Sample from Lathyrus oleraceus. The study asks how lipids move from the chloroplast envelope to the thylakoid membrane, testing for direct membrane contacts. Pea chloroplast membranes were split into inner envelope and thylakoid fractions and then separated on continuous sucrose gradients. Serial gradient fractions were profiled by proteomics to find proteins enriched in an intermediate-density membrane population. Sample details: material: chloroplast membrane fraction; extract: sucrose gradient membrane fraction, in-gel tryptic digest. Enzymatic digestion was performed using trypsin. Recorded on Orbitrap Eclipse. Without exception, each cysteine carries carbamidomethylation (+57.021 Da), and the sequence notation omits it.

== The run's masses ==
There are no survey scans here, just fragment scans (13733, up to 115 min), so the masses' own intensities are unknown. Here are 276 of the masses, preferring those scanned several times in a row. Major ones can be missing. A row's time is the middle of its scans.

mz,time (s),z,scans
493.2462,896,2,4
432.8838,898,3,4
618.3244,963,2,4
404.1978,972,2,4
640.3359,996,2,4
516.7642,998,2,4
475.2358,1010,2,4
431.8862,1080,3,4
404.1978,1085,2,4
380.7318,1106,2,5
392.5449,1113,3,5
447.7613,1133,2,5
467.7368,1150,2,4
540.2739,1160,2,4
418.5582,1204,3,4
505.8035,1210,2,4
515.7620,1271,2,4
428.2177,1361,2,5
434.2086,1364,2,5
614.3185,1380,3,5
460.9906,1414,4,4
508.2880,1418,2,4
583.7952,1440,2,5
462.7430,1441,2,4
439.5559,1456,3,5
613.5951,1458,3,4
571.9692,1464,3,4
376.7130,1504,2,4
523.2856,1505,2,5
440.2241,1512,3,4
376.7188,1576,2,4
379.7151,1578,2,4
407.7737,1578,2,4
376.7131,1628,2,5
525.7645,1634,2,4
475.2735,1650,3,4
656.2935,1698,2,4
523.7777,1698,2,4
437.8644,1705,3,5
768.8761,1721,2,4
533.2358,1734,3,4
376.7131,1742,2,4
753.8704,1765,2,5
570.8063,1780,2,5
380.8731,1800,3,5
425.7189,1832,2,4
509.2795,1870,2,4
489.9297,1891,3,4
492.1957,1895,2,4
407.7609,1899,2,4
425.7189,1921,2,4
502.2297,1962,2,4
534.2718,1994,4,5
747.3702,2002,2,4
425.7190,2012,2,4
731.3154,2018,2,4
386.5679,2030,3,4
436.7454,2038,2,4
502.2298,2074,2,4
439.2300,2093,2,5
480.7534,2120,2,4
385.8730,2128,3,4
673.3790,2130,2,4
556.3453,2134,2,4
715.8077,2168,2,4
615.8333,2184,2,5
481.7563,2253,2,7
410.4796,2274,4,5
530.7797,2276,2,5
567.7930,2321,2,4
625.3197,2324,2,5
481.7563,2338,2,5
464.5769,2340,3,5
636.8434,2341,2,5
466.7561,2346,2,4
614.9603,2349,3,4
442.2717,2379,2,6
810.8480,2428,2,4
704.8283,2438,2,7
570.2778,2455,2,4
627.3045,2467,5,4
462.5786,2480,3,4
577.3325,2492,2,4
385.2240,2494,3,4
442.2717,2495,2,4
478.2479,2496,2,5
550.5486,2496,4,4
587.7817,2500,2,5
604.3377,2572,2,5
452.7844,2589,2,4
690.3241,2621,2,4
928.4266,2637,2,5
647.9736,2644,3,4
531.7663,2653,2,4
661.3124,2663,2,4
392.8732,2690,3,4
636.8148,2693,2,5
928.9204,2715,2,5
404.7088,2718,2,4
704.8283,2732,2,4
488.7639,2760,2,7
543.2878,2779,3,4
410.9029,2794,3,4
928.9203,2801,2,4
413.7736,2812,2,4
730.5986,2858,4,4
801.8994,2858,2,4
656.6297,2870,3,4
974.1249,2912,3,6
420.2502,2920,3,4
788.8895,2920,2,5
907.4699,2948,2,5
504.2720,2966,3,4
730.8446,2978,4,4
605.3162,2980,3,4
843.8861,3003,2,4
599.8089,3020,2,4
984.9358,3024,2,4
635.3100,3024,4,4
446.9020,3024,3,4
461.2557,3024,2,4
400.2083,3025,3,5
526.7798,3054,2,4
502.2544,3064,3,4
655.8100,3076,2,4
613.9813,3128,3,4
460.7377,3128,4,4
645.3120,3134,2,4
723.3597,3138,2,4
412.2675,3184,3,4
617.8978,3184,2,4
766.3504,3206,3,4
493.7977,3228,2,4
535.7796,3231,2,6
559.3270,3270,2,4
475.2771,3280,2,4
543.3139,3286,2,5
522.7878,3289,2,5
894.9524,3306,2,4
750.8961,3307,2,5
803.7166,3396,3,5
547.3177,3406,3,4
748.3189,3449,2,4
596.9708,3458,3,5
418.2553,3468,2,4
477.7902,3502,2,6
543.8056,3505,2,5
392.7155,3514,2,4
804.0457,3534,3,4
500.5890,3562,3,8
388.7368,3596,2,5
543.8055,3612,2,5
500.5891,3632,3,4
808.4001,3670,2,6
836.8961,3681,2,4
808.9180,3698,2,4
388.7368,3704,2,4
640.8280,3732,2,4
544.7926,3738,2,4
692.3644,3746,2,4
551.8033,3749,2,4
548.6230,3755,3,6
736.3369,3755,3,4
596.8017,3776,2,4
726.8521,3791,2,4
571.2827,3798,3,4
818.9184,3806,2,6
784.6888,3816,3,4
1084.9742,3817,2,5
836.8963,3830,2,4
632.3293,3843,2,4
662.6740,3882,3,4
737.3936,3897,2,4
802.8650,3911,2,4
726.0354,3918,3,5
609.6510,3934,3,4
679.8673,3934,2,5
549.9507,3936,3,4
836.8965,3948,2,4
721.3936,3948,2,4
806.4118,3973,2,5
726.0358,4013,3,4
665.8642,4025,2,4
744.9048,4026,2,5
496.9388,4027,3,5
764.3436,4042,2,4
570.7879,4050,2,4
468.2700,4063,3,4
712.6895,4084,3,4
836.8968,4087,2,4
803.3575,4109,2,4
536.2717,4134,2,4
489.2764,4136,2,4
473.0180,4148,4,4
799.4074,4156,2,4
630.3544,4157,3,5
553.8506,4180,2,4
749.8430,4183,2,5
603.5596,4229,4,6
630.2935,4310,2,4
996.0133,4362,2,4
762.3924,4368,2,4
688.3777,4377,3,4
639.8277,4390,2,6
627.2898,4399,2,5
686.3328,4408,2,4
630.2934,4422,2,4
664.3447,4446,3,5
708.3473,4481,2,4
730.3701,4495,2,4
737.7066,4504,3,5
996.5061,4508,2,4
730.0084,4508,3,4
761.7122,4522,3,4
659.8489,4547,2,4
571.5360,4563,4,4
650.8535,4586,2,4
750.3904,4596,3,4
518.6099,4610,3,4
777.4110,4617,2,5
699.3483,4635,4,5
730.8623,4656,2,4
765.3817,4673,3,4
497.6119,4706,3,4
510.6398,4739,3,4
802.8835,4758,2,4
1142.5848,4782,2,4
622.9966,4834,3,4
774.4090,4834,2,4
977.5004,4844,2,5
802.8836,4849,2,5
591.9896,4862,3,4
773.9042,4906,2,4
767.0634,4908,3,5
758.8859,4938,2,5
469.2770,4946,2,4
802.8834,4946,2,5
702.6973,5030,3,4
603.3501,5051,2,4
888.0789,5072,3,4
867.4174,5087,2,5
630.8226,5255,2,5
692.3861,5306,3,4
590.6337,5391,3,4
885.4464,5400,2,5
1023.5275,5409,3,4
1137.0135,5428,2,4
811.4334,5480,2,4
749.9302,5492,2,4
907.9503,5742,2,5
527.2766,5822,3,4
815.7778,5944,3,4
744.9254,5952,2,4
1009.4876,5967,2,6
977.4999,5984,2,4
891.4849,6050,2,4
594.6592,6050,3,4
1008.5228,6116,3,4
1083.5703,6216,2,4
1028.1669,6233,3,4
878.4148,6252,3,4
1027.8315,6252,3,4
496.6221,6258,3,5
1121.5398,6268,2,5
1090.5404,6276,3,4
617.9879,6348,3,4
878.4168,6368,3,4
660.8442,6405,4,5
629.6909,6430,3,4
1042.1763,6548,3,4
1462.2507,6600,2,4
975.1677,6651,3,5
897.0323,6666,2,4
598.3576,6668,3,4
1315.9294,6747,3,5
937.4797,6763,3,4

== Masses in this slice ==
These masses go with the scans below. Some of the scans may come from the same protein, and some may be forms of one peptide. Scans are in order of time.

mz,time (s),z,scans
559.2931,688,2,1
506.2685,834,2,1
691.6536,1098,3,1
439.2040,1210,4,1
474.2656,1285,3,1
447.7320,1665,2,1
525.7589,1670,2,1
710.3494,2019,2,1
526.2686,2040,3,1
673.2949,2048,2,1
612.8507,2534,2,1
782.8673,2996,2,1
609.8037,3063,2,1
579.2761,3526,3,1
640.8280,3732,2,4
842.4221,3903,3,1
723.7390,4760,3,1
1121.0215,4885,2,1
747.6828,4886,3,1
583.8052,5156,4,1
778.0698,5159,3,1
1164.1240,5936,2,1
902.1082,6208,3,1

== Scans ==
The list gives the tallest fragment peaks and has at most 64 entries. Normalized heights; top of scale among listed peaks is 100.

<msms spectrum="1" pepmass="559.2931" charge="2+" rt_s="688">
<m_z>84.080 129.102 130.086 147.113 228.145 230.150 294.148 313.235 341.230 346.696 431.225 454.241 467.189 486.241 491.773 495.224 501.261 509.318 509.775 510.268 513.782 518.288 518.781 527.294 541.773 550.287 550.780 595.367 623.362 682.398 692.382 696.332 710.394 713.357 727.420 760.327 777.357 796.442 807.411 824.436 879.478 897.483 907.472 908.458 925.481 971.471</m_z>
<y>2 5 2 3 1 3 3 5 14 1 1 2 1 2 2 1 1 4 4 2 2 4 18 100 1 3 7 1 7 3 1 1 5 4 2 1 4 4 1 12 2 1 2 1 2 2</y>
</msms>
Interpreted peaks:
  84.080 K-17 immonium
  129.102 y1-18
  130.086 y1-17
  147.113 y1
  228.145 b2
  230.150 y2-64
  294.148 y2
  313.235 a3
  341.230 b3
  346.696 b7-18(2+)
  431.225 y4-64
  486.241 b9(2+)
  495.224 y4
  509.318 b5
  527.294 p-64(2+)
  550.287 p-18(2+)
  550.780 p-17(2+)
  595.367 a6
  623.362 b6
  682.398 a7
  692.382 b7-18
  710.394 b7
  713.357 y7-64
  760.327 y7-17
  777.357 y7
  796.442 a8
  807.411 b8-17
  824.436 b8
  897.483 y9-64
  907.472 b9-64
  971.471 b9
Possible peptides:
- RAIPANSNM[Oxidation]K (99%)
Source protein: Cytochrome P450 monooxygenase 37 (KIW84_044339, A0A9D5AVA3)

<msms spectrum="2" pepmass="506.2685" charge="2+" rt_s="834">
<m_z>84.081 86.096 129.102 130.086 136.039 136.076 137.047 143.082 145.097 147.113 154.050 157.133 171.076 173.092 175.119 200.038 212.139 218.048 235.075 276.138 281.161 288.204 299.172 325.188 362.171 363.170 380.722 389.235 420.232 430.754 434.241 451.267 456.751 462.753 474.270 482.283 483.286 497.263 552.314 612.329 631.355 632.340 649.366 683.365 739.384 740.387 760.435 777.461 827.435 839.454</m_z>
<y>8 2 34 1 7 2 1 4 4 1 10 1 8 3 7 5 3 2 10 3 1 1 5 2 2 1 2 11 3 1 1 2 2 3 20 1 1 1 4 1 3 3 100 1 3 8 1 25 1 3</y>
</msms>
Interpreted peaks:
  84.081 K-17 immonium
  86.096 L/I immonium
  136.076 Y immonium
  171.076 b2-64
  175.119 y1
  235.075 b2
  276.138 internal M[Oxidation]K
  288.204 y2
  299.172 b3-64
  325.188 y5(2+)
  362.171 internal PTY
  363.170 b3
  380.722 y6-17(2+)
  389.235 y6(2+)
  430.754 y7-64(2+)
  434.241 y3-17
  451.267 y3
  462.753 y7(2+)
  474.270 p-64(2+)
  497.263 p-18(2+)
  552.314 y4
  631.355 y5-18
  632.340 y5-17
  649.366 y5
  760.435 y6-17
  777.461 y6
Possible peptides:
- SM[Oxidation]KPTYIR (99%)
Source protein: chlorophyll(ide) b reductase (KIW84_044602, A0A9D5AQL5)

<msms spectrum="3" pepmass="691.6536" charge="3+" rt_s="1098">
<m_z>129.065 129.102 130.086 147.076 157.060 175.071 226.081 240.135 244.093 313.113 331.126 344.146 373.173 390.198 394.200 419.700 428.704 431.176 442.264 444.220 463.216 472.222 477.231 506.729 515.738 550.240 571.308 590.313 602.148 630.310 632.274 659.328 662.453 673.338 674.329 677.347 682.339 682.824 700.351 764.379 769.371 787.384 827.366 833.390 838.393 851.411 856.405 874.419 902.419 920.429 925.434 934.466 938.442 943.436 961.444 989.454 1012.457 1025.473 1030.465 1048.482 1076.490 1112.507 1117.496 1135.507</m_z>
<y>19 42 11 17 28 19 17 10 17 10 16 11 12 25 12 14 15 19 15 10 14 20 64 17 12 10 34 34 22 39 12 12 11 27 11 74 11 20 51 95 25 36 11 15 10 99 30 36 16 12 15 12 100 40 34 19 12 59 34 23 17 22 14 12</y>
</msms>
Interpreted peaks:
  129.102 y1-18
  130.086 y1-17
  147.076 internal SS-28
  157.060 internal SS-18
  175.071 internal SS
  226.081 internal NE-18
  244.093 internal NE
  313.113 internal SNE-18
  331.126 internal SNE
  344.146 internal DVE
  373.173 y3-17
  390.198 y3
  394.200 b7(2+)
  428.704 b8-18(2+)
  442.264 b4
  472.222 b9-18(2+)
  477.231 y4
  515.738 b10-18(2+)
  571.308 b5
  590.313 y5
  677.347 y6
  682.339 b6-18
  700.351 b6
  764.379 y7
  769.371 b7-18
  787.384 b7
  851.411 y8
  856.405 b8-18
  874.419 b8
  920.429 y9-18
  938.442 y9
  943.436 b9-18
  961.444 b9
  1025.473 y10
  1030.465 b10-18
  1048.482 b10
  1112.507 y11
  1117.496 b11-18
  1135.507 b11
Possible peptides:
- KVDVEESSSSSSSSSLSNEK (99%)
Source protein: Uncharacterized protein (KIW84_033681, A0A9D5B080)

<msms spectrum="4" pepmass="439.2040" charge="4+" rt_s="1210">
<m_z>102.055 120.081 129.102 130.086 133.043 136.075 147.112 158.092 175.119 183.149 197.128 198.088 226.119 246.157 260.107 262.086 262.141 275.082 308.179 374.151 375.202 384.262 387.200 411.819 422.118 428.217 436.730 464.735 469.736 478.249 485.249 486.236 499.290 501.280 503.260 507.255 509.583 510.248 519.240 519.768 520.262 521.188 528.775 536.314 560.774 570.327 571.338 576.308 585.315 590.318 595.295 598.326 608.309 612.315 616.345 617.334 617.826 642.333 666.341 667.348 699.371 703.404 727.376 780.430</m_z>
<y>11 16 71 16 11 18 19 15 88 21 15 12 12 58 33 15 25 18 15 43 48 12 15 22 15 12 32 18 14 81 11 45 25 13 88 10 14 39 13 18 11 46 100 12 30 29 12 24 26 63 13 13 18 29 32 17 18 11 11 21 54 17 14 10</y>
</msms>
Interpreted peaks:
  102.055 E immonium
  120.081 F immonium
  133.043 C(cam) immonium
  158.092 y1-17
  175.119 y1
  260.107 b2
  308.179 y4(2+)
  374.151 b3
  422.118 internal CNM[Oxidation]
  428.217 y6-17(2+)
  436.730 y6(2+)
  478.249 y7-64(2+)
  510.248 y7(2+)
  521.188 b4
  528.775 y8-64(2+)
  560.774 y8(2+)
  598.326 y4-17
  608.309 y9-18(2+)
Possible peptides:
- VCNM[Oxidation]LTM[Oxidation]QEFHRR (99%)
Source protein: Protochlorophyllide reductase, chloroplastic (3PCR, Q01289)

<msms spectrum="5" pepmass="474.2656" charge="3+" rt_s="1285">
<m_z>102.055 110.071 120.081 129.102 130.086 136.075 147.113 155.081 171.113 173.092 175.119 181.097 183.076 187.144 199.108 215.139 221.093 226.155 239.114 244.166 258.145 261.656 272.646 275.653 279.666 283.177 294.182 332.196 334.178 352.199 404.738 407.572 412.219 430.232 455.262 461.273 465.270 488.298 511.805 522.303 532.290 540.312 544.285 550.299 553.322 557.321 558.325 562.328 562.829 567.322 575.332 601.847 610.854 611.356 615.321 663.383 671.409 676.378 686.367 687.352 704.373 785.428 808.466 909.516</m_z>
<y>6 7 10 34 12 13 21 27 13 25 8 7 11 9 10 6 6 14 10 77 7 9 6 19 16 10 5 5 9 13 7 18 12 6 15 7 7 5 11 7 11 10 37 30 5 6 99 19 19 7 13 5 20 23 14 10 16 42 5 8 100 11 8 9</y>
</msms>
Interpreted peaks:
  102.055 a1
  110.071 H immonium
  129.102 y1-18
  130.086 y1-17
  147.113 y1
  173.092 a2
  183.076 b2-18
  258.145 y2-18
  279.666 y5(2+)
  283.177 internal PGK
  352.199 internal ITH
  404.738 y7(2+)
  407.572 y11(3+)
  412.219 internal PGKE
  455.262 y8(2+)
  461.273 y4
  511.805 y9(2+)
  540.312 y5-18
  550.299 internal PTITH
  553.322 y10-18(2+)
  558.325 y5
  562.328 y10(2+)
  562.829 y10(2+)+i
  601.847 y11-18(2+)
  610.854 y11(2+)
  611.356 y11(2+)+i
  663.383 internal PTITHL
  671.409 y6
  808.466 y7
  909.516 y8
Possible peptides:
- EAPTITHLPGKEK (99%)
Source protein: Uncharacterized protein (KIW84_054683, A0A9D4WWG7)

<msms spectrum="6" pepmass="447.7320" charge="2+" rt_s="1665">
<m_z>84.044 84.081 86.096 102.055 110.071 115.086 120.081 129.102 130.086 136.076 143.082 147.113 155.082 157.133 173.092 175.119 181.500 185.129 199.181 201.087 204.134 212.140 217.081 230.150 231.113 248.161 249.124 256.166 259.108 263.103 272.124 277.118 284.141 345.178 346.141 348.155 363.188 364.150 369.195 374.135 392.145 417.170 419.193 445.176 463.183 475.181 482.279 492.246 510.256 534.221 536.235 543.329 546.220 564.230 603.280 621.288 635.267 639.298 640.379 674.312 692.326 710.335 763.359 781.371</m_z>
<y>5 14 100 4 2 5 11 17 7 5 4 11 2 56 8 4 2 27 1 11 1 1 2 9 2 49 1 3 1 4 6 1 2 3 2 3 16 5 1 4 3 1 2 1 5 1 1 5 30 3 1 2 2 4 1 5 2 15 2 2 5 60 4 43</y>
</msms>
Interpreted peaks:
  84.044 E-18 immonium
  84.081 K-17 immonium
  86.096 L/I immonium
  102.055 E immonium
  115.086 internal AA-28
  120.081 F immonium
  129.102 y1-18
  130.086 y1-17
  143.082 internal AA
  147.113 y1
  157.133 a2
  173.092 internal AE-28
  185.129 b2
  201.087 internal AE
  217.081 internal DT
  230.150 y2-18
  248.161 y2
  249.124 internal EF-28
  256.166 b3
  259.108 internal EF-18
  263.103 internal FD
  272.124 internal AAE
  277.118 internal EF
  345.178 y3-18
  346.141 internal FDT-18
  348.155 internal AEF
  363.188 y3
  364.150 internal FDT
  374.135 internal EFD-18
  392.145 internal EFD
  419.193 internal AAEF
  463.183 internal AEFD
  492.246 y4-18
  510.256 y4
  621.288 y5-18
  639.298 y5
  692.326 y6-18
  710.335 y6
  763.359 y7-18
  781.371 y7
Possible peptides:
- LAAEFDTK (99%)
Source protein: Thioredoxin domain-containing protein (KIW84_032323, A0A9D5B1I4)

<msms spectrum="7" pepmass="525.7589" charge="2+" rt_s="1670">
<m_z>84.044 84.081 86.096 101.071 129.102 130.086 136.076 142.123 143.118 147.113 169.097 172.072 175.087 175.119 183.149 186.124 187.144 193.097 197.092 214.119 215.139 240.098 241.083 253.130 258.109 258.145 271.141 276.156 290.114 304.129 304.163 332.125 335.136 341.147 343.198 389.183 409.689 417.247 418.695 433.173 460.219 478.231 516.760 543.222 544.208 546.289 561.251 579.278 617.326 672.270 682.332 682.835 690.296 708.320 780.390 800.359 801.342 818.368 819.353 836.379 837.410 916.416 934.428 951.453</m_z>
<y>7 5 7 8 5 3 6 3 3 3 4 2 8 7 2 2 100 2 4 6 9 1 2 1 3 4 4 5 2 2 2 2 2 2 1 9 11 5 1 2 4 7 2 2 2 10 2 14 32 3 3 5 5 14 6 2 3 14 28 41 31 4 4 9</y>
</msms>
Interpreted peaks:
  84.044 E-18 immonium
  84.081 K-17 immonium
  86.096 L/I immonium
  101.071 Q immonium
  129.102 y1-18
  130.086 y1-17
  147.113 y1
  187.144 a2
  215.139 b2
  240.098 internal QE-18
  258.109 internal QE
  258.145 y2-18
  276.156 y2
  304.129 internal TW[Oxidation]
  332.125 internal W[Oxidation]E
  343.198 b3
  409.689 y6-18(2+)
  418.695 y6(2+)
  433.173 internal ETW[Oxidation]
  460.219 y3-18
  478.231 y3
  516.760 p-18(2+)
  579.278 y4
  708.320 y5
  818.368 y6-18
  819.353 y6-17
  836.379 y6
Possible peptides:
- TIQETW[Oxidation]EK (90%)
Source protein: Cyanobacterial aminoacyl-tRNA synthetase CAAD domain-containing protein (KIW84_030058, A0A9D4XS07)

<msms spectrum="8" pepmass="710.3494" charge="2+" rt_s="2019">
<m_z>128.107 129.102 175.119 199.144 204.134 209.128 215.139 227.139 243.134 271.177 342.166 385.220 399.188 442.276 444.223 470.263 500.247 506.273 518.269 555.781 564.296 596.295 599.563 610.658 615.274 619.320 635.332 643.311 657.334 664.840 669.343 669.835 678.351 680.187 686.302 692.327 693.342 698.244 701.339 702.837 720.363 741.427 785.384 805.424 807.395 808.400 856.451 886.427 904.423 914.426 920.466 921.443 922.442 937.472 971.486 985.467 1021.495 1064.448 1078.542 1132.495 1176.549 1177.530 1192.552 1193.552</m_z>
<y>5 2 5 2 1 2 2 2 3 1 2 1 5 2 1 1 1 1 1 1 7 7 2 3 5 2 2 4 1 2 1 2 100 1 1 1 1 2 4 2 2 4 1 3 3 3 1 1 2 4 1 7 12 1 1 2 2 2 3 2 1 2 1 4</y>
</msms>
Interpreted peaks:
  175.119 y1
  271.177 y2-17
  385.220 b3
  442.276 y4-64
  500.247 b4
  506.273 y4
  564.296 y10-64(2+)
  596.295 y10(2+)
  615.274 b5
  678.351 p-64(2+)
  686.302 b6
  701.339 p-18(2+)
  741.427 y7-64
  785.384 b7
  805.424 y7
  856.451 y8-64
  886.427 a8
  914.426 b8
  920.466 y8
  971.486 y9-64
  985.467 b9
  1132.495 b10
Possible peptides:
- IDRDDAVEAM[Oxidation]LR (99%)
Source protein: NADP-dependent oxidoreductase domain-containing protein (KIW84_057180, A0A9D4X0A7)

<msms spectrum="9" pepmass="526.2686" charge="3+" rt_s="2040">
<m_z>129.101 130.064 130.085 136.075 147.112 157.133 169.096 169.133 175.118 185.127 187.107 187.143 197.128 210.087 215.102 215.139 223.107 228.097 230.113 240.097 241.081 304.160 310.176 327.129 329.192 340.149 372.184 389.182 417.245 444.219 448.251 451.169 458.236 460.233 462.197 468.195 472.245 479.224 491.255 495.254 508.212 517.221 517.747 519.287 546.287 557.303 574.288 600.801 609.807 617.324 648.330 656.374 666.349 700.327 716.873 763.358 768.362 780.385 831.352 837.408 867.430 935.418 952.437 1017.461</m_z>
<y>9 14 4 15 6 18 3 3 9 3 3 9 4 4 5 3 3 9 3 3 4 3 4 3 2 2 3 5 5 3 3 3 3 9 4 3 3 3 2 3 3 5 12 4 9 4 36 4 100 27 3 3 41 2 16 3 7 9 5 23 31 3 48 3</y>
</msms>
Interpreted peaks:
  157.133 internal LA-28
  169.096 internal SV-18
  175.118 y1
  185.127 internal LA
  187.107 internal SV
  187.143 internal TL-28
  197.128 internal TL-18
  215.139 internal TL
  228.097 b3-18
  448.251 y4
  460.233 y8(2+)
  517.747 y9(2+)
  519.287 y5
  574.288 y10(2+)
  600.801 y11-18(2+)
  609.807 y11(2+)
  648.330 y6
  666.349 y12(2+)
  716.873 y13(2+)
  763.358 y7
  1017.461 y9-17
Possible peptides:
- GSTLALDRDEASVSR (99%)
Source protein: NusB/RsmB/TIM44 domain-containing protein (KIW84_073427, A0A9D4VP56)

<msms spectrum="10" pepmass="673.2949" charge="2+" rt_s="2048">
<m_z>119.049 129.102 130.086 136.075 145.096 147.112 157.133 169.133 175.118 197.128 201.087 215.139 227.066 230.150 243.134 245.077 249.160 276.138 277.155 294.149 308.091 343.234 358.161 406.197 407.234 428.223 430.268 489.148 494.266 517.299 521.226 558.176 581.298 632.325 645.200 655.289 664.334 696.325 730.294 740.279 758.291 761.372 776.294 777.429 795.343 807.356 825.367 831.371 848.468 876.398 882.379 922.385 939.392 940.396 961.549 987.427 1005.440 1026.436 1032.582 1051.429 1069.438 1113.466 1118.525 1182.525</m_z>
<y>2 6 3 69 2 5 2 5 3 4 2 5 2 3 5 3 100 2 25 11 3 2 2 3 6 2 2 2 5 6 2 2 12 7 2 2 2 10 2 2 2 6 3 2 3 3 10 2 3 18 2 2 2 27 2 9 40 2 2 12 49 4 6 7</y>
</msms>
Interpreted peaks:
  129.102 y1-18
  130.086 y1-17
  136.075 Y immonium
  147.112 y1
  215.139 internal LE-28
  227.066 internal ED-18
  230.150 y2-64
  243.134 internal LE
  245.077 internal ED
  249.160 a2
  276.138 y2-18
  277.155 b2
  294.149 y2
  343.234 y3-64
  358.161 internal LED
  406.197 b3
  407.234 y3
  430.268 y4-64
  489.148 internal EDED
  494.266 y4
  517.299 y5-64
  521.226 b4
  581.298 y5
  632.325 y6-64
  696.325 y6
  761.372 y7-64
  807.356 y7-18
  825.367 y7
  876.398 y8-64
  922.385 y8-18
  940.396 y8
  1005.440 y9-64
  1051.429 y9-18
  1069.438 y9
  1118.525 y10-64
  1182.525 y10
Possible peptides:
- YLEDEDSSLM[Oxidation]K (99%)
Source protein: Uncharacterized protein (KIW84_032378, A0A9D5AWI5)

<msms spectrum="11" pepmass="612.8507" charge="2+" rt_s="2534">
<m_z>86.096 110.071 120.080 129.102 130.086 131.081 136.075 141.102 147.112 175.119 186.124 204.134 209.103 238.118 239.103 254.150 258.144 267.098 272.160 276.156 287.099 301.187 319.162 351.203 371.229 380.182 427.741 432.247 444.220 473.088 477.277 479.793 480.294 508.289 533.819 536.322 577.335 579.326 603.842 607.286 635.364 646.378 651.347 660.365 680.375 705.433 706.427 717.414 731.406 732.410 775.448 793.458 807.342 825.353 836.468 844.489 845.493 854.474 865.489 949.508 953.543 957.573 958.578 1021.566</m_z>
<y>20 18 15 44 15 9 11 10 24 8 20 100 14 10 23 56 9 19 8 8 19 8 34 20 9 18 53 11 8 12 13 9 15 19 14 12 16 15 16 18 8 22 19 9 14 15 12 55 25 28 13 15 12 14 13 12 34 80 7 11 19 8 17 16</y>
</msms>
Interpreted peaks:
  86.096 L/I immonium
  110.071 H immonium
  129.102 y1-18
  130.086 y1-17
  131.081 a2
  147.112 y1
  186.124 y2-18
  204.134 y2
  209.103 internal HA
  254.150 b3-18
  272.160 b3
  319.162 y3
  371.229 b4
  427.741 y8(2+)
  432.247 y4
  477.277 y9(2+)
  480.294 a5
  508.289 b5
  533.819 y10(2+)
  577.335 y11(2+)
  579.326 b6
  603.842 p-18(2+)
  646.378 y6
  680.375 b7
  717.414 y7
  775.448 b8-18
  793.458 b8
  836.468 y8-18
  854.474 y8
  953.543 y9
  1021.566 b10
Possible peptides:
- ASLVHATLIDGK (99%)
Source protein: Cytochrome P450 monooxygenase 37 (KIW84_044339, A0A9D5AVA3)

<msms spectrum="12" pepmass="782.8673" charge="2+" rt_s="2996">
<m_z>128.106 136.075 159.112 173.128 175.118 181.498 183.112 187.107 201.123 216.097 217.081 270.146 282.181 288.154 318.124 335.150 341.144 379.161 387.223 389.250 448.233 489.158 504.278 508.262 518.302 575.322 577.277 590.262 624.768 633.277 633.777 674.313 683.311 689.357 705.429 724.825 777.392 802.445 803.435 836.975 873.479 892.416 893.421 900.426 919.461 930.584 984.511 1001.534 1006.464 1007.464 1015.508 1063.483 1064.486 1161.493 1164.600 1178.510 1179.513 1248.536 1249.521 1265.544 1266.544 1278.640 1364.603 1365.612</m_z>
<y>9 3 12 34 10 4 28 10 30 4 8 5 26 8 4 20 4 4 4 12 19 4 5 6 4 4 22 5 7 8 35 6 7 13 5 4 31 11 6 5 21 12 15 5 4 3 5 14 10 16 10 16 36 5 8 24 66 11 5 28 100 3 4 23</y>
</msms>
Interpreted peaks:
  159.112 internal VS-28
  173.128 a2
  175.118 y1
  183.112 b2-18
  187.107 internal VS
  201.123 b2
  270.146 internal TVS-18
  282.181 b3-18
  288.154 internal TVS
  318.124 y2-17
  335.150 y2
  387.223 b4
  448.233 y3
  577.277 y4
  624.768 y11-17(2+)
  633.277 y11(2+)
  724.825 y13-17(2+)
  777.392 y6
  892.416 y7
  1006.464 y8
  1063.483 y9
  1161.493 y10-17
  1178.510 y10
  1265.544 y11
  1364.603 y12
Possible peptides:
- VTVSN[Deamidated]GNDSLEICR (99%)
Source protein: NADP-dependent oxidoreductase domain-containing protein (KIW84_057180, A0A9D4X0A7)

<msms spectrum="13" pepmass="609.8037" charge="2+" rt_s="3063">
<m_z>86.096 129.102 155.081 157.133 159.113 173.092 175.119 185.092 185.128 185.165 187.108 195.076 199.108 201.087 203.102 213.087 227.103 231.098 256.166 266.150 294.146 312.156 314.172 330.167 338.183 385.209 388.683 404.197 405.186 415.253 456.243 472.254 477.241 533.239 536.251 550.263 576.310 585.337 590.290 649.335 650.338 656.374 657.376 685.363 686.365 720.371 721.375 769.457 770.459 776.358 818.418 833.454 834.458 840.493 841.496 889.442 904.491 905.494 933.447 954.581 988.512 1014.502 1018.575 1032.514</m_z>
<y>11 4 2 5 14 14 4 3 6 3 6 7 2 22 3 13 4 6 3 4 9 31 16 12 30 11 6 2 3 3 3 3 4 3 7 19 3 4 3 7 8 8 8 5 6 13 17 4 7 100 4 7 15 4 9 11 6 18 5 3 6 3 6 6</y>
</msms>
Interpreted peaks:
  86.096 L/I immonium
  175.119 y1
  199.108 internal PE-28
  203.102 a2
  213.087 b2-18
  227.103 internal PE
  231.098 b2
  312.156 b3-18
  330.167 b3
  338.183 y2
  388.683 y6(2+)
  533.239 y4-17
  550.263 y4
  776.358 y6
  889.442 y7
  988.512 y8
Possible peptides:
- ETVIPEPDYR (99%)
Source protein: DUF3119 family protein (KIW84_041343, A0A9D4X9G4)
Likely co-fragmented peptide: AEIALALNQM[Oxidation]K (2+, m/z 609.33): b2 201.087, y2 294.146, b3 314.172, b4 385.209, y4 536.251, y5 649.335, y6 720.371, y7 833.454, y8 904.491

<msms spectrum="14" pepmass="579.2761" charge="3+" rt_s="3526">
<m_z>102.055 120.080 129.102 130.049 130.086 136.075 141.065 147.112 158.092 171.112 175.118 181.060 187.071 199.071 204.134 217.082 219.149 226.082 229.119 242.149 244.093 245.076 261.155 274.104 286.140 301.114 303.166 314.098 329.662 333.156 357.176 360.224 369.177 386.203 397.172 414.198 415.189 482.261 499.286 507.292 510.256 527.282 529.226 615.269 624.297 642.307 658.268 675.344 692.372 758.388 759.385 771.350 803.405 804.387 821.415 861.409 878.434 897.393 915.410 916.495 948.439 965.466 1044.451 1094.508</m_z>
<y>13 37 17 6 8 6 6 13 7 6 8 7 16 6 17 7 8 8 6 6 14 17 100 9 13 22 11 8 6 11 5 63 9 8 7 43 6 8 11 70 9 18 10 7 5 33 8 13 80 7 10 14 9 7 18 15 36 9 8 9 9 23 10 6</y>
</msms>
Interpreted peaks:
  102.055 E immonium
  120.080 F immonium
  129.102 y1-18
  130.086 y1-17
  147.112 y1
  171.112 b2
  187.071 internal GE
  199.071 internal ES-18
  204.134 y2
  217.082 internal ES
  229.119 internal LD
  242.149 internal QL
  244.093 internal DQ
  245.076 internal DE
  261.155 y3
  274.104 internal ESG
  286.140 b3
  301.114 internal GDQ
  333.156 internal NAF
  357.176 internal DQL
  360.224 y4
  386.203 a4
  397.172 b4-17
  414.198 b4
  499.286 a5
  507.292 y5
  510.256 b5-17
  527.282 b5
  624.297 b6-18
  642.307 b6
  675.344 y7-17
  692.372 y7
  771.350 b7
  803.405 y8-18
  804.387 y8-17
  821.415 y8
  861.409 y9-17
  878.434 y9
  897.393 b9-18
  915.410 b9
  948.439 y10-17
  965.466 y10
  1044.451 b10
  1094.508 y11
Possible peptides:
- IGDQLDESGENAFVGGK (99%)
Source protein: DUF3119 family protein (KIW84_041343, A0A9D4X9G4)

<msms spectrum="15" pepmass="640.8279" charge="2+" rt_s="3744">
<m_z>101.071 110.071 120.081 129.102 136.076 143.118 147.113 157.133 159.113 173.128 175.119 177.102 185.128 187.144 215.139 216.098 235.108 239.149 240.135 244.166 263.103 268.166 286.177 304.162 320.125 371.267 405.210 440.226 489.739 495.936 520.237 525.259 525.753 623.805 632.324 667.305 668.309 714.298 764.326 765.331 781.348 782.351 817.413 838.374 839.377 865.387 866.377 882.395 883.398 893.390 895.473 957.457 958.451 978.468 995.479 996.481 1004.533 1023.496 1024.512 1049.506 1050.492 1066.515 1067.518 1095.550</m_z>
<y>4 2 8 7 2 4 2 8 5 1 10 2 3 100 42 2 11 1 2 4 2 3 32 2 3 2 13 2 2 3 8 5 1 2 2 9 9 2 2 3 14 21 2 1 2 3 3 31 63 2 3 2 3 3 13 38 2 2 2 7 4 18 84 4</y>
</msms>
Interpreted peaks:
  120.081 F immonium
  157.133 internal LA-28
  175.119 y1
  185.128 internal LA
  187.144 a2
  215.139 b2
  216.098 internal TN
  235.108 internal FD-28
  263.103 internal FD
  268.166 b3-18
  286.177 b3
  304.162 y2
  405.210 y3
  520.237 y4
  667.305 y5
  764.326 y6-17
  781.348 y6
  882.395 y7
  995.479 y8
  1066.515 y9
Possible peptides:
- TLALTNFDTER (99%)
Source protein: NADP-dependent oxidoreductase domain-containing protein (KIW84_057180, A0A9D4X0A7)

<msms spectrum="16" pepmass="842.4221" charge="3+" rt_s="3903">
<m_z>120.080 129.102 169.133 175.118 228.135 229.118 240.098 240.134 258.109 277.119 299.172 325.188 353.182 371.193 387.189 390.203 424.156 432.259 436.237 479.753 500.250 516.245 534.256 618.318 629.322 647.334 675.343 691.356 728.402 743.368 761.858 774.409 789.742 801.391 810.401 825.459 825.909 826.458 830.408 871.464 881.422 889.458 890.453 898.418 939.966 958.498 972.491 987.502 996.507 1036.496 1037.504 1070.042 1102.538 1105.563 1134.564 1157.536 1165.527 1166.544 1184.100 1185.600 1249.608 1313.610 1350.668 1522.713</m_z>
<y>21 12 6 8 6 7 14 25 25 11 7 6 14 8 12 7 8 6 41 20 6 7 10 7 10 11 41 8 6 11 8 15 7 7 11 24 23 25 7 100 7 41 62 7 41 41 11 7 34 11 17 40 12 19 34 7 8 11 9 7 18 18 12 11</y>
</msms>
Interpreted peaks:
  120.080 F immonium
  129.102 y1-18
  229.118 internal VE
  240.134 b3-18
  277.119 internal EF
  387.189 b4
  390.203 internal EFI
  432.259 y3
  436.237 y8(2+)
  479.753 y9(2+)
  516.245 b5-18
  534.256 b5
  618.318 y5
  675.343 y6
  728.402 b7-18
  761.858 y15(2+)
  774.409 y7
  825.909 y16(2+)
  871.464 y8
  881.422 y17-18(2+)
  939.966 y18(2+)
  958.498 y9
  987.502 y19-18(2+)
  996.507 y19(2+)
  1070.042 y20(2+)
  1105.563 y10
  1134.564 y21(2+)
  1184.100 y22(2+)
  1350.668 y13
  1522.713 y15
Possible peptides:
- GTVEFIVEKGDGSTFSPVGGEERK (99%)
Source protein: Cytochrome P450 monooxygenase 37 (KIW84_044339, A0A9D5AVA3)

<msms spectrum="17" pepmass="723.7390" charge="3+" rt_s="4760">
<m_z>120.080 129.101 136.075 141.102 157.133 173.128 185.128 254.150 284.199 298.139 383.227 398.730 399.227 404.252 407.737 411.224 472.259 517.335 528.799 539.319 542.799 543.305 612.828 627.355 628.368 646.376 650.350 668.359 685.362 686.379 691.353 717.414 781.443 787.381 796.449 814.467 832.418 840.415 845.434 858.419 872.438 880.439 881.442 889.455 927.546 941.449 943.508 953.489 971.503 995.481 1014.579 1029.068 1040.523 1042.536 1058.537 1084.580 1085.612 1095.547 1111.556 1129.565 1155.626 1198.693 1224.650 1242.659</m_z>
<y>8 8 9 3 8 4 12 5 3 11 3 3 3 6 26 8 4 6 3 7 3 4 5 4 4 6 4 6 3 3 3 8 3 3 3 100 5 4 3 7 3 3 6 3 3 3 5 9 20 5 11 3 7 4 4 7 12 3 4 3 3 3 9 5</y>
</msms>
Interpreted peaks:
  129.101 y1-18
  157.133 a2
  185.128 b2
  284.199 b3
  298.139 internal PAE
  398.730 y7-18(2+)
  399.227 b4
  404.252 y3
  407.737 y7(2+)
  411.224 internal IPAE
  517.335 y4
  539.319 internal PAELK
  542.799 b10(2+)
  543.305 y10(2+)
  612.828 b12-18(2+)
  628.368 y5-18
  646.376 y5
  668.359 internal PAELKE
  717.414 y6
  796.449 y7-18
  814.467 y7
  840.415 b8-18
  858.419 b8
  927.546 y8
  943.508 y17(2+)
  953.489 b9-18
  971.503 b9
  1014.579 y9
  1084.580 b10
  1085.612 y10
  1155.626 b11
  1198.693 y11
  1224.650 b12-18
  1242.659 b12
Possible peptides:
- IAVDEKDSILASIPAELKEK (99%)
Source protein: Cytochrome P450 monooxygenase 37 (KIW84_044339, A0A9D5AVA3)

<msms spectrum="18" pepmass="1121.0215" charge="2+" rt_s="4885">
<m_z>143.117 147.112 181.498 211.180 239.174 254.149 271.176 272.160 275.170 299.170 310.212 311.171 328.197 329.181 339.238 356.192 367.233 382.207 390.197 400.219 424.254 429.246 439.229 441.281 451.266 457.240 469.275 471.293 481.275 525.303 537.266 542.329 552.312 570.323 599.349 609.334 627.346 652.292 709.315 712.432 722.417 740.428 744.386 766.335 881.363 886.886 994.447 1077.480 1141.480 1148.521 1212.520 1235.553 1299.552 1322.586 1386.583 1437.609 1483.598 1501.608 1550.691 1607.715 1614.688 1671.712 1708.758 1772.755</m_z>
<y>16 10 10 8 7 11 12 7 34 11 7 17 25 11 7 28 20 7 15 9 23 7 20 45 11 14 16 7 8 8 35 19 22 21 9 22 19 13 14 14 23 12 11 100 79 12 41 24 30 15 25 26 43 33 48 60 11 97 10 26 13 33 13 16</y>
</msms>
Interpreted peaks:
  143.117 a2
  147.112 y1
  254.149 internal GLT-18
  271.176 a4
  272.160 internal GLT
  275.170 y3
  299.170 b4
  328.197 a5
  329.181 internal GGLT
  356.192 b5
  390.197 y4
  441.281 a6
  451.266 b6-18
  469.275 b6
  537.266 y5
  542.329 a7
  552.312 b7-18
  570.323 b7
  599.349 a8
  609.334 b8-18
  627.346 b8
  652.292 y6
  709.315 y7
  712.432 a9
  722.417 b9-18
  740.428 b9
  766.335 y8
  881.363 y9
  886.886 y18(2+)
  994.447 y10
  1077.480 y11-64
  1141.480 y11
  1148.521 y12-64
  1212.520 y12
  1235.553 y13-64
  1299.552 y13
  1322.586 y14-64
  1386.583 y14
  1437.609 y15-64
  1483.598 y15-18
  1501.608 y15
  1550.691 y16-64
  1607.715 y17-64
  1614.688 y16
  1671.712 y17
  1708.758 y18-64
  1772.755 y18
Possible peptides:
- GLAGGLTGLN[Deamidated]SSAM[Oxidation]IDGGDFDGAK (99%)
Source protein: Protochlorophyllide reductase, chloroplastic (3PCR, Q01289)

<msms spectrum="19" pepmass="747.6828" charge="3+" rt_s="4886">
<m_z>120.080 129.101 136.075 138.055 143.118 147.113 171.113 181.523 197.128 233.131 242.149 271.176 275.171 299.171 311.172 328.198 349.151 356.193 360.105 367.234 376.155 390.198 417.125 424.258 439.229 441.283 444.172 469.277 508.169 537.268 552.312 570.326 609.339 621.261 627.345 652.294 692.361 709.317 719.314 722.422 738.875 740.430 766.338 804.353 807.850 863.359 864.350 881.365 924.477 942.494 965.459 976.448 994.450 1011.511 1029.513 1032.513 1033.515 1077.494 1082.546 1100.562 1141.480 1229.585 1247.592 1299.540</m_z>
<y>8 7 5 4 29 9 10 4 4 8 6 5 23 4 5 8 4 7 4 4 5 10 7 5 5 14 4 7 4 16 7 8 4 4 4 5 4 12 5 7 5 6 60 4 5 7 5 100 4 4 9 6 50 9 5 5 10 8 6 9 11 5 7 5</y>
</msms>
The same neutral mass as scan 18, at another charge and at about the same time. Shared peaks include scan 18's y5, y6, y7, y8, y9, y10, y11 and y13.
Interpreted peaks:
  120.080 F immonium
  129.101 y1-18
  143.118 a2
  147.113 y1
  171.113 b2
  242.149 b3
  271.176 a4
  275.171 y3
  299.171 b4
  328.198 a5
  356.193 b5
  376.155 internal M[Oxidation]ID
  390.198 y4
  441.283 a6
  469.277 b6
  537.268 y5
  552.312 b7-18
  570.326 b7
  609.339 b8-18
  627.345 b8
  652.294 y6
  709.317 y7
  722.422 b9-18
  740.430 b9
  766.338 y8
  807.850 y16(2+)
  863.359 y9-18
  881.365 y9
  924.477 b11-18
  942.494 b11
  994.450 y10
  1011.511 b12-18
  1029.513 b12
  1082.546 b13-18
  1100.562 b13
  1141.480 y11
  1229.585 b14-18
  1247.592 b14
  1299.540 y13
Possible peptides:
- GLAGGLTGLN[Deamidated]SSAM[Oxidation]IDGGDFDGAK (95%)
Source protein: Protochlorophyllide reductase, chloroplastic (3PCR, Q01289)

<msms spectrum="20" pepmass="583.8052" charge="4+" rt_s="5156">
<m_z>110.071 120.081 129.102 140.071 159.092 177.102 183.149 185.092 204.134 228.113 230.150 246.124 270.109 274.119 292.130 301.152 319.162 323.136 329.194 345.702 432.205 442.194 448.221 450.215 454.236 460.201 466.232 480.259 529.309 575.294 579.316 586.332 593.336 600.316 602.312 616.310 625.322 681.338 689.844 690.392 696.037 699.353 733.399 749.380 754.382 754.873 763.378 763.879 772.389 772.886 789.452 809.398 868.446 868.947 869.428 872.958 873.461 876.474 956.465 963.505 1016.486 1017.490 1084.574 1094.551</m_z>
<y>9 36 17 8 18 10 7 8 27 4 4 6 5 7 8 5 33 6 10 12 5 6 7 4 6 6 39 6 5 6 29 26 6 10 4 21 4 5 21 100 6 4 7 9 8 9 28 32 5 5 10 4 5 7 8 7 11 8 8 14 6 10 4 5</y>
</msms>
Interpreted peaks:
  110.071 H immonium
  120.081 F immonium
  129.102 y1-18
  204.134 y2
  230.150 internal TK
  301.152 y3-18
  319.162 y3
  432.205 internal HFF
  442.194 b4-18
  448.221 y4-18
  460.201 b4
  466.232 y4
  579.316 y5
  602.312 y10-17(2+)
  616.310 b11-18(2+)
  689.844 b12-18(2+)
  763.378 b13-18(2+)
  763.879 b13-18(2+)+i
  772.389 b13(2+)
  772.886 b13(2+)+i
  789.452 y7
  868.446 b15-18(2+)
  868.947 b15-18(2+)+i
  872.958 y15(2+)
  873.461 y15(2+)+i
  1094.551 b10-18
Possible peptides:
- ETQTKPEGQIHFFPIIFN[Deamidated]GK (90%)
Source protein: DUF3119 family protein (KIW84_041343, A0A9D4X9G4)

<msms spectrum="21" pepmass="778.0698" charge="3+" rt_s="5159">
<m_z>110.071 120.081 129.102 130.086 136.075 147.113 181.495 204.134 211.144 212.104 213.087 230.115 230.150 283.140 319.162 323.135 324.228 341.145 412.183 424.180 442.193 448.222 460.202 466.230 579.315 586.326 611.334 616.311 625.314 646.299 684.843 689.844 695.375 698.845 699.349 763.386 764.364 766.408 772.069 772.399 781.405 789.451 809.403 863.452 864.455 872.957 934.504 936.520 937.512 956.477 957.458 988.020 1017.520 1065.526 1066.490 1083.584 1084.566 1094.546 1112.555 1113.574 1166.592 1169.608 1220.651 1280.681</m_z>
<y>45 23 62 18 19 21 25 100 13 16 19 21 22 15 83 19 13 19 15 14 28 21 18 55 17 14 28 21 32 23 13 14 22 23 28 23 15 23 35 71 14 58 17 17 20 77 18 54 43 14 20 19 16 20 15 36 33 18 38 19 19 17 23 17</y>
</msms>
The same neutral mass as scan 20, in a different charge state and at about the same time. Shared peaks include that scan's b4, y2, y3, y4, y5, y7 and y15(2+).
Interpreted peaks:
  110.071 H immonium
  120.081 F immonium
  129.102 y1-18
  130.086 y1-17
  147.113 y1
  204.134 y2
  211.144 internal PI
  212.104 internal TQ-18
  213.087 b2-18
  230.115 internal TQ
  230.150 internal TK
  319.162 y3
  324.228 internal PII
  341.145 b3-18
  412.183 internal PEGQ
  442.193 b4-18
  448.222 y4-18
  460.202 b4
  466.230 y4
  579.315 y5
  586.326 internal PIIFN[Deamidated]
  616.311 b11-18(2+)
  625.314 b11(2+)
  689.844 b12-18(2+)
  698.845 b12(2+)
  699.349 b12(2+)+i
  772.069 p-18(3+)
  772.399 p-17(3+)
  789.451 y7
  872.957 y15(2+)
  936.520 y8
  1083.584 y9
  1084.566 a10
  1094.546 b10-18
  1112.555 b10
  1220.651 y10
Possible peptides:
- ETQTKPEGQIHFFPIIFN[Deamidated]GK (99%)
Source protein: DUF3119 family protein (KIW84_041343, A0A9D4X9G4)

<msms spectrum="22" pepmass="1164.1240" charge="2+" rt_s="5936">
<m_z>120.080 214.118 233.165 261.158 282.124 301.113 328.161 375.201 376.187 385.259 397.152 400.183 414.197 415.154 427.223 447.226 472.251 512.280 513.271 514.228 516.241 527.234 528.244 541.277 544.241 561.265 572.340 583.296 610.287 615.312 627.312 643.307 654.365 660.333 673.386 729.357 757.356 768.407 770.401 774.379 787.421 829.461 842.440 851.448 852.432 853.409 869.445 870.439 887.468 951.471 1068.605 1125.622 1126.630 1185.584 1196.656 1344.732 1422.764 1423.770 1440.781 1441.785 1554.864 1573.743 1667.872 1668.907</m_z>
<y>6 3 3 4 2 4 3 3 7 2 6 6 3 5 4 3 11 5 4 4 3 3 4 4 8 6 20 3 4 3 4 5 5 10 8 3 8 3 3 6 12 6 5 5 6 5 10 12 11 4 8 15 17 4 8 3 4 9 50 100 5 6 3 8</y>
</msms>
Interpreted peaks:
  120.080 F immonium
  214.118 internal NV
  233.165 a2
  261.158 b2
  301.113 internal DAN
  328.161 internal NVN
  376.187 b3
  400.183 internal DANV
  414.197 internal LDAN
  447.226 b4
  472.251 internal NIPF
  541.277 internal PFAGPA
  544.241 b5-17
  561.265 b5
  572.340 y5
  643.307 b6-17
  660.333 b6
  673.386 y6
  757.356 b7-17
  770.401 y7-17
  774.379 b7
  787.421 y7
  869.445 b8-18
  870.439 b8-17
  887.468 b8
  1068.605 y10
  1125.622 y11
  1126.630 y11+i
  1185.584 b11-17
  1196.656 y12
  1422.764 y14-18
  1423.770 y14-17
  1440.781 y14
Possible peptides:
- FLDANVNIPFAGPAINTPSLQK (99%)
Source protein: NADP-dependent oxidoreductase domain-containing protein (KIW84_057180, A0A9D4X0A7)

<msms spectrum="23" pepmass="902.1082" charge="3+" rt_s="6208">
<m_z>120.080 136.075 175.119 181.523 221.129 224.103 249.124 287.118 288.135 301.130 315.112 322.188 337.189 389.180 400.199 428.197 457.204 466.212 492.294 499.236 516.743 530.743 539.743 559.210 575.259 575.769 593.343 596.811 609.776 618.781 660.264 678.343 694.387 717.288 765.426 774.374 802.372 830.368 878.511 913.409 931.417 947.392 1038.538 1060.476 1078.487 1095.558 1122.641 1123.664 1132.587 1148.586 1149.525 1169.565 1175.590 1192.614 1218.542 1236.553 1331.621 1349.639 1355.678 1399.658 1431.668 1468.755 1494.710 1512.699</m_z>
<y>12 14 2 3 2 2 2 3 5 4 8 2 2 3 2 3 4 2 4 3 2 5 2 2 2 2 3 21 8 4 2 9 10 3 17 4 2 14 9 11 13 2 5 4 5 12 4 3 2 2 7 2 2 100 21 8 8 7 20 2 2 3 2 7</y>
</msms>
Interpreted peaks:
  120.080 F immonium
  136.075 Y immonium
  175.119 y1
  221.129 internal TF-28
  249.124 internal TF
  301.130 b2
  315.112 internal PGC
  322.188 y2
  428.197 internal PGCI
  457.204 b8-18(2+)
  466.212 b8(2+)
  492.294 y4
  499.236 internal PGCIA
  530.743 b9-18(2+)
  539.743 b9(2+)
  559.210 b4
  575.259 b10(2+)
  593.343 y5
  596.811 y11(2+)
  609.776 b11-18(2+)
  618.781 b11(2+)
  660.264 b5
  678.343 y12(2+)
  694.387 y6
  717.288 b6
  765.426 y7
  802.372 a7
  830.368 b7
  878.511 y8
  913.409 b8-18
  931.417 b8
  1038.538 y9
  1060.476 b9-18
  1078.487 b9
  1095.558 y10
  1149.525 b10
  1175.590 y11-17
  1192.614 y11
  1218.542 b11-18
  1236.553 b11
  1331.621 b12-18
  1349.639 b12
  1355.678 y12
  1468.755 y13
  1512.699 b13
Possible peptides:
- YHEETGITFASLYPGCIATTGLFR (99%)
Source protein: Protochlorophyllide reductase, chloroplastic (3PCR, Q01289)

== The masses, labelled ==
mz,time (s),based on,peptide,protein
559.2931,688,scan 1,RAIPANSNM[Oxidation]K,Cytochrome P450 monooxygenase 37 (A0A9D5AVA3)
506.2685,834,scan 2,SM[Oxidation]KPTYIR,chlorophyll(ide) b reductase (A0A9D5AQL5)
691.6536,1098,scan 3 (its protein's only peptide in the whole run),KVDVEESSSSSSSSSLSNEK,Uncharacterized protein (A0A9D5B080) (rests on one peptide)
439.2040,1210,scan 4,VCNM[Oxidation]LTM[Oxidation]QEFHRR,3PCR
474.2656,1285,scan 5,EAPTITHLPGKEK,Uncharacterized protein (A0A9D4WWG7)
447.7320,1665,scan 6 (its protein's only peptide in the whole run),LAAEFDTK,Thioredoxin domain-containing protein (A0A9D5B1I4) (rests on one peptide)
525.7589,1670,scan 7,TIQETW[Oxidation]EK,Cyanobacterial aminoacyl-tRNA synthetase CAAD domain-containing protein (A0A9D4XS07)
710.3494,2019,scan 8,IDRDDAVEAM[Oxidation]LR,NADP-dependent oxidoreductase domain-containing protein (A0A9D4X0A7)
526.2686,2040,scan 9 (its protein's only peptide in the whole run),GSTLALDRDEASVSR,NusB/RsmB/TIM44 domain-containing protein (A0A9D4VP56) (rests on one peptide)
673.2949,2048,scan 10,YLEDEDSSLM[Oxidation]K,Uncharacterized protein (A0A9D5AWI5)
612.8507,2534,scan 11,ASLVHATLIDGK,Cytochrome P450 monooxygenase 37 (A0A9D5AVA3)
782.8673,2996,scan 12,VTVSN[Deamidated]GNDSLEICR,NADP-dependent oxidoreductase domain-containing protein (A0A9D4X0A7)
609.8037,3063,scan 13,ETVIPEPDYR,DUF3119 family protein (A0A9D4X9G4)
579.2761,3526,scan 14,IGDQLDESGENAFVGGK,DUF3119 family protein (A0A9D4X9G4)
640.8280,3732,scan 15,TLALTNFDTER,NADP-dependent oxidoreductase domain-containing protein (A0A9D4X0A7)
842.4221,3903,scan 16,GTVEFIVEKGDGSTFSPVGGEERK,Cytochrome P450 monooxygenase 37 (A0A9D5AVA3)
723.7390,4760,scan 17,IAVDEKDSILASIPAELKEK,Cytochrome P450 monooxygenase 37 (A0A9D5AVA3)
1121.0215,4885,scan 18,GLAGGLTGLN[Deamidated]SSAM[Oxidation]IDGGDFDGAK,3PCR
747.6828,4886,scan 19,GLAGGLTGLN[Deamidated]SSAM[Oxidation]IDGGDFDGAK,3PCR
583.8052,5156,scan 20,ETQTKPEGQIHFFPIIFN[Deamidated]GK,DUF3119 family protein (A0A9D4X9G4)
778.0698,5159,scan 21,ETQTKPEGQIHFFPIIFN[Deamidated]GK,DUF3119 family protein (A0A9D4X9G4)
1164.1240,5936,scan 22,FLDANVNIPFAGPAINTPSLQK,NADP-dependent oxidoreductase domain-containing protein (A0A9D4X0A7)
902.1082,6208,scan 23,YHEETGITFASLYPGCIATTGLFR,3PCR

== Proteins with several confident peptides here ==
- Scans 1, 11, 16 and 17: 4 peptides of Cytochrome P450 monooxygenase 37 (KIW84_044339, A0A9D5AVA3). These scans cover residues 111-120, 154-185 and 243-266 of its 436 residues.
- Scans 4, 18, 19 and 23: 3 peptides of Protochlorophyllide reductase, chloroplastic (3PCR, Q01289). These scans cover residues 249-272 and 279-315 of its 399 residues.
- Scans 8, 12, 15 and 22: 4 peptides of NADP-dependent oxidoreductase domain-containing protein (KIW84_057180, A0A9D4X0A7). These scans cover residues 53-66, 81-92, 200-210 and 265-286 of its 390 residues.
- Scans 13, 14, 20 and 21: 3 peptides of DUF3119 family protein (KIW84_041343, A0A9D4X9G4). These scans cover residues 80-89, 140-156 and 182-201 of its 222 residues.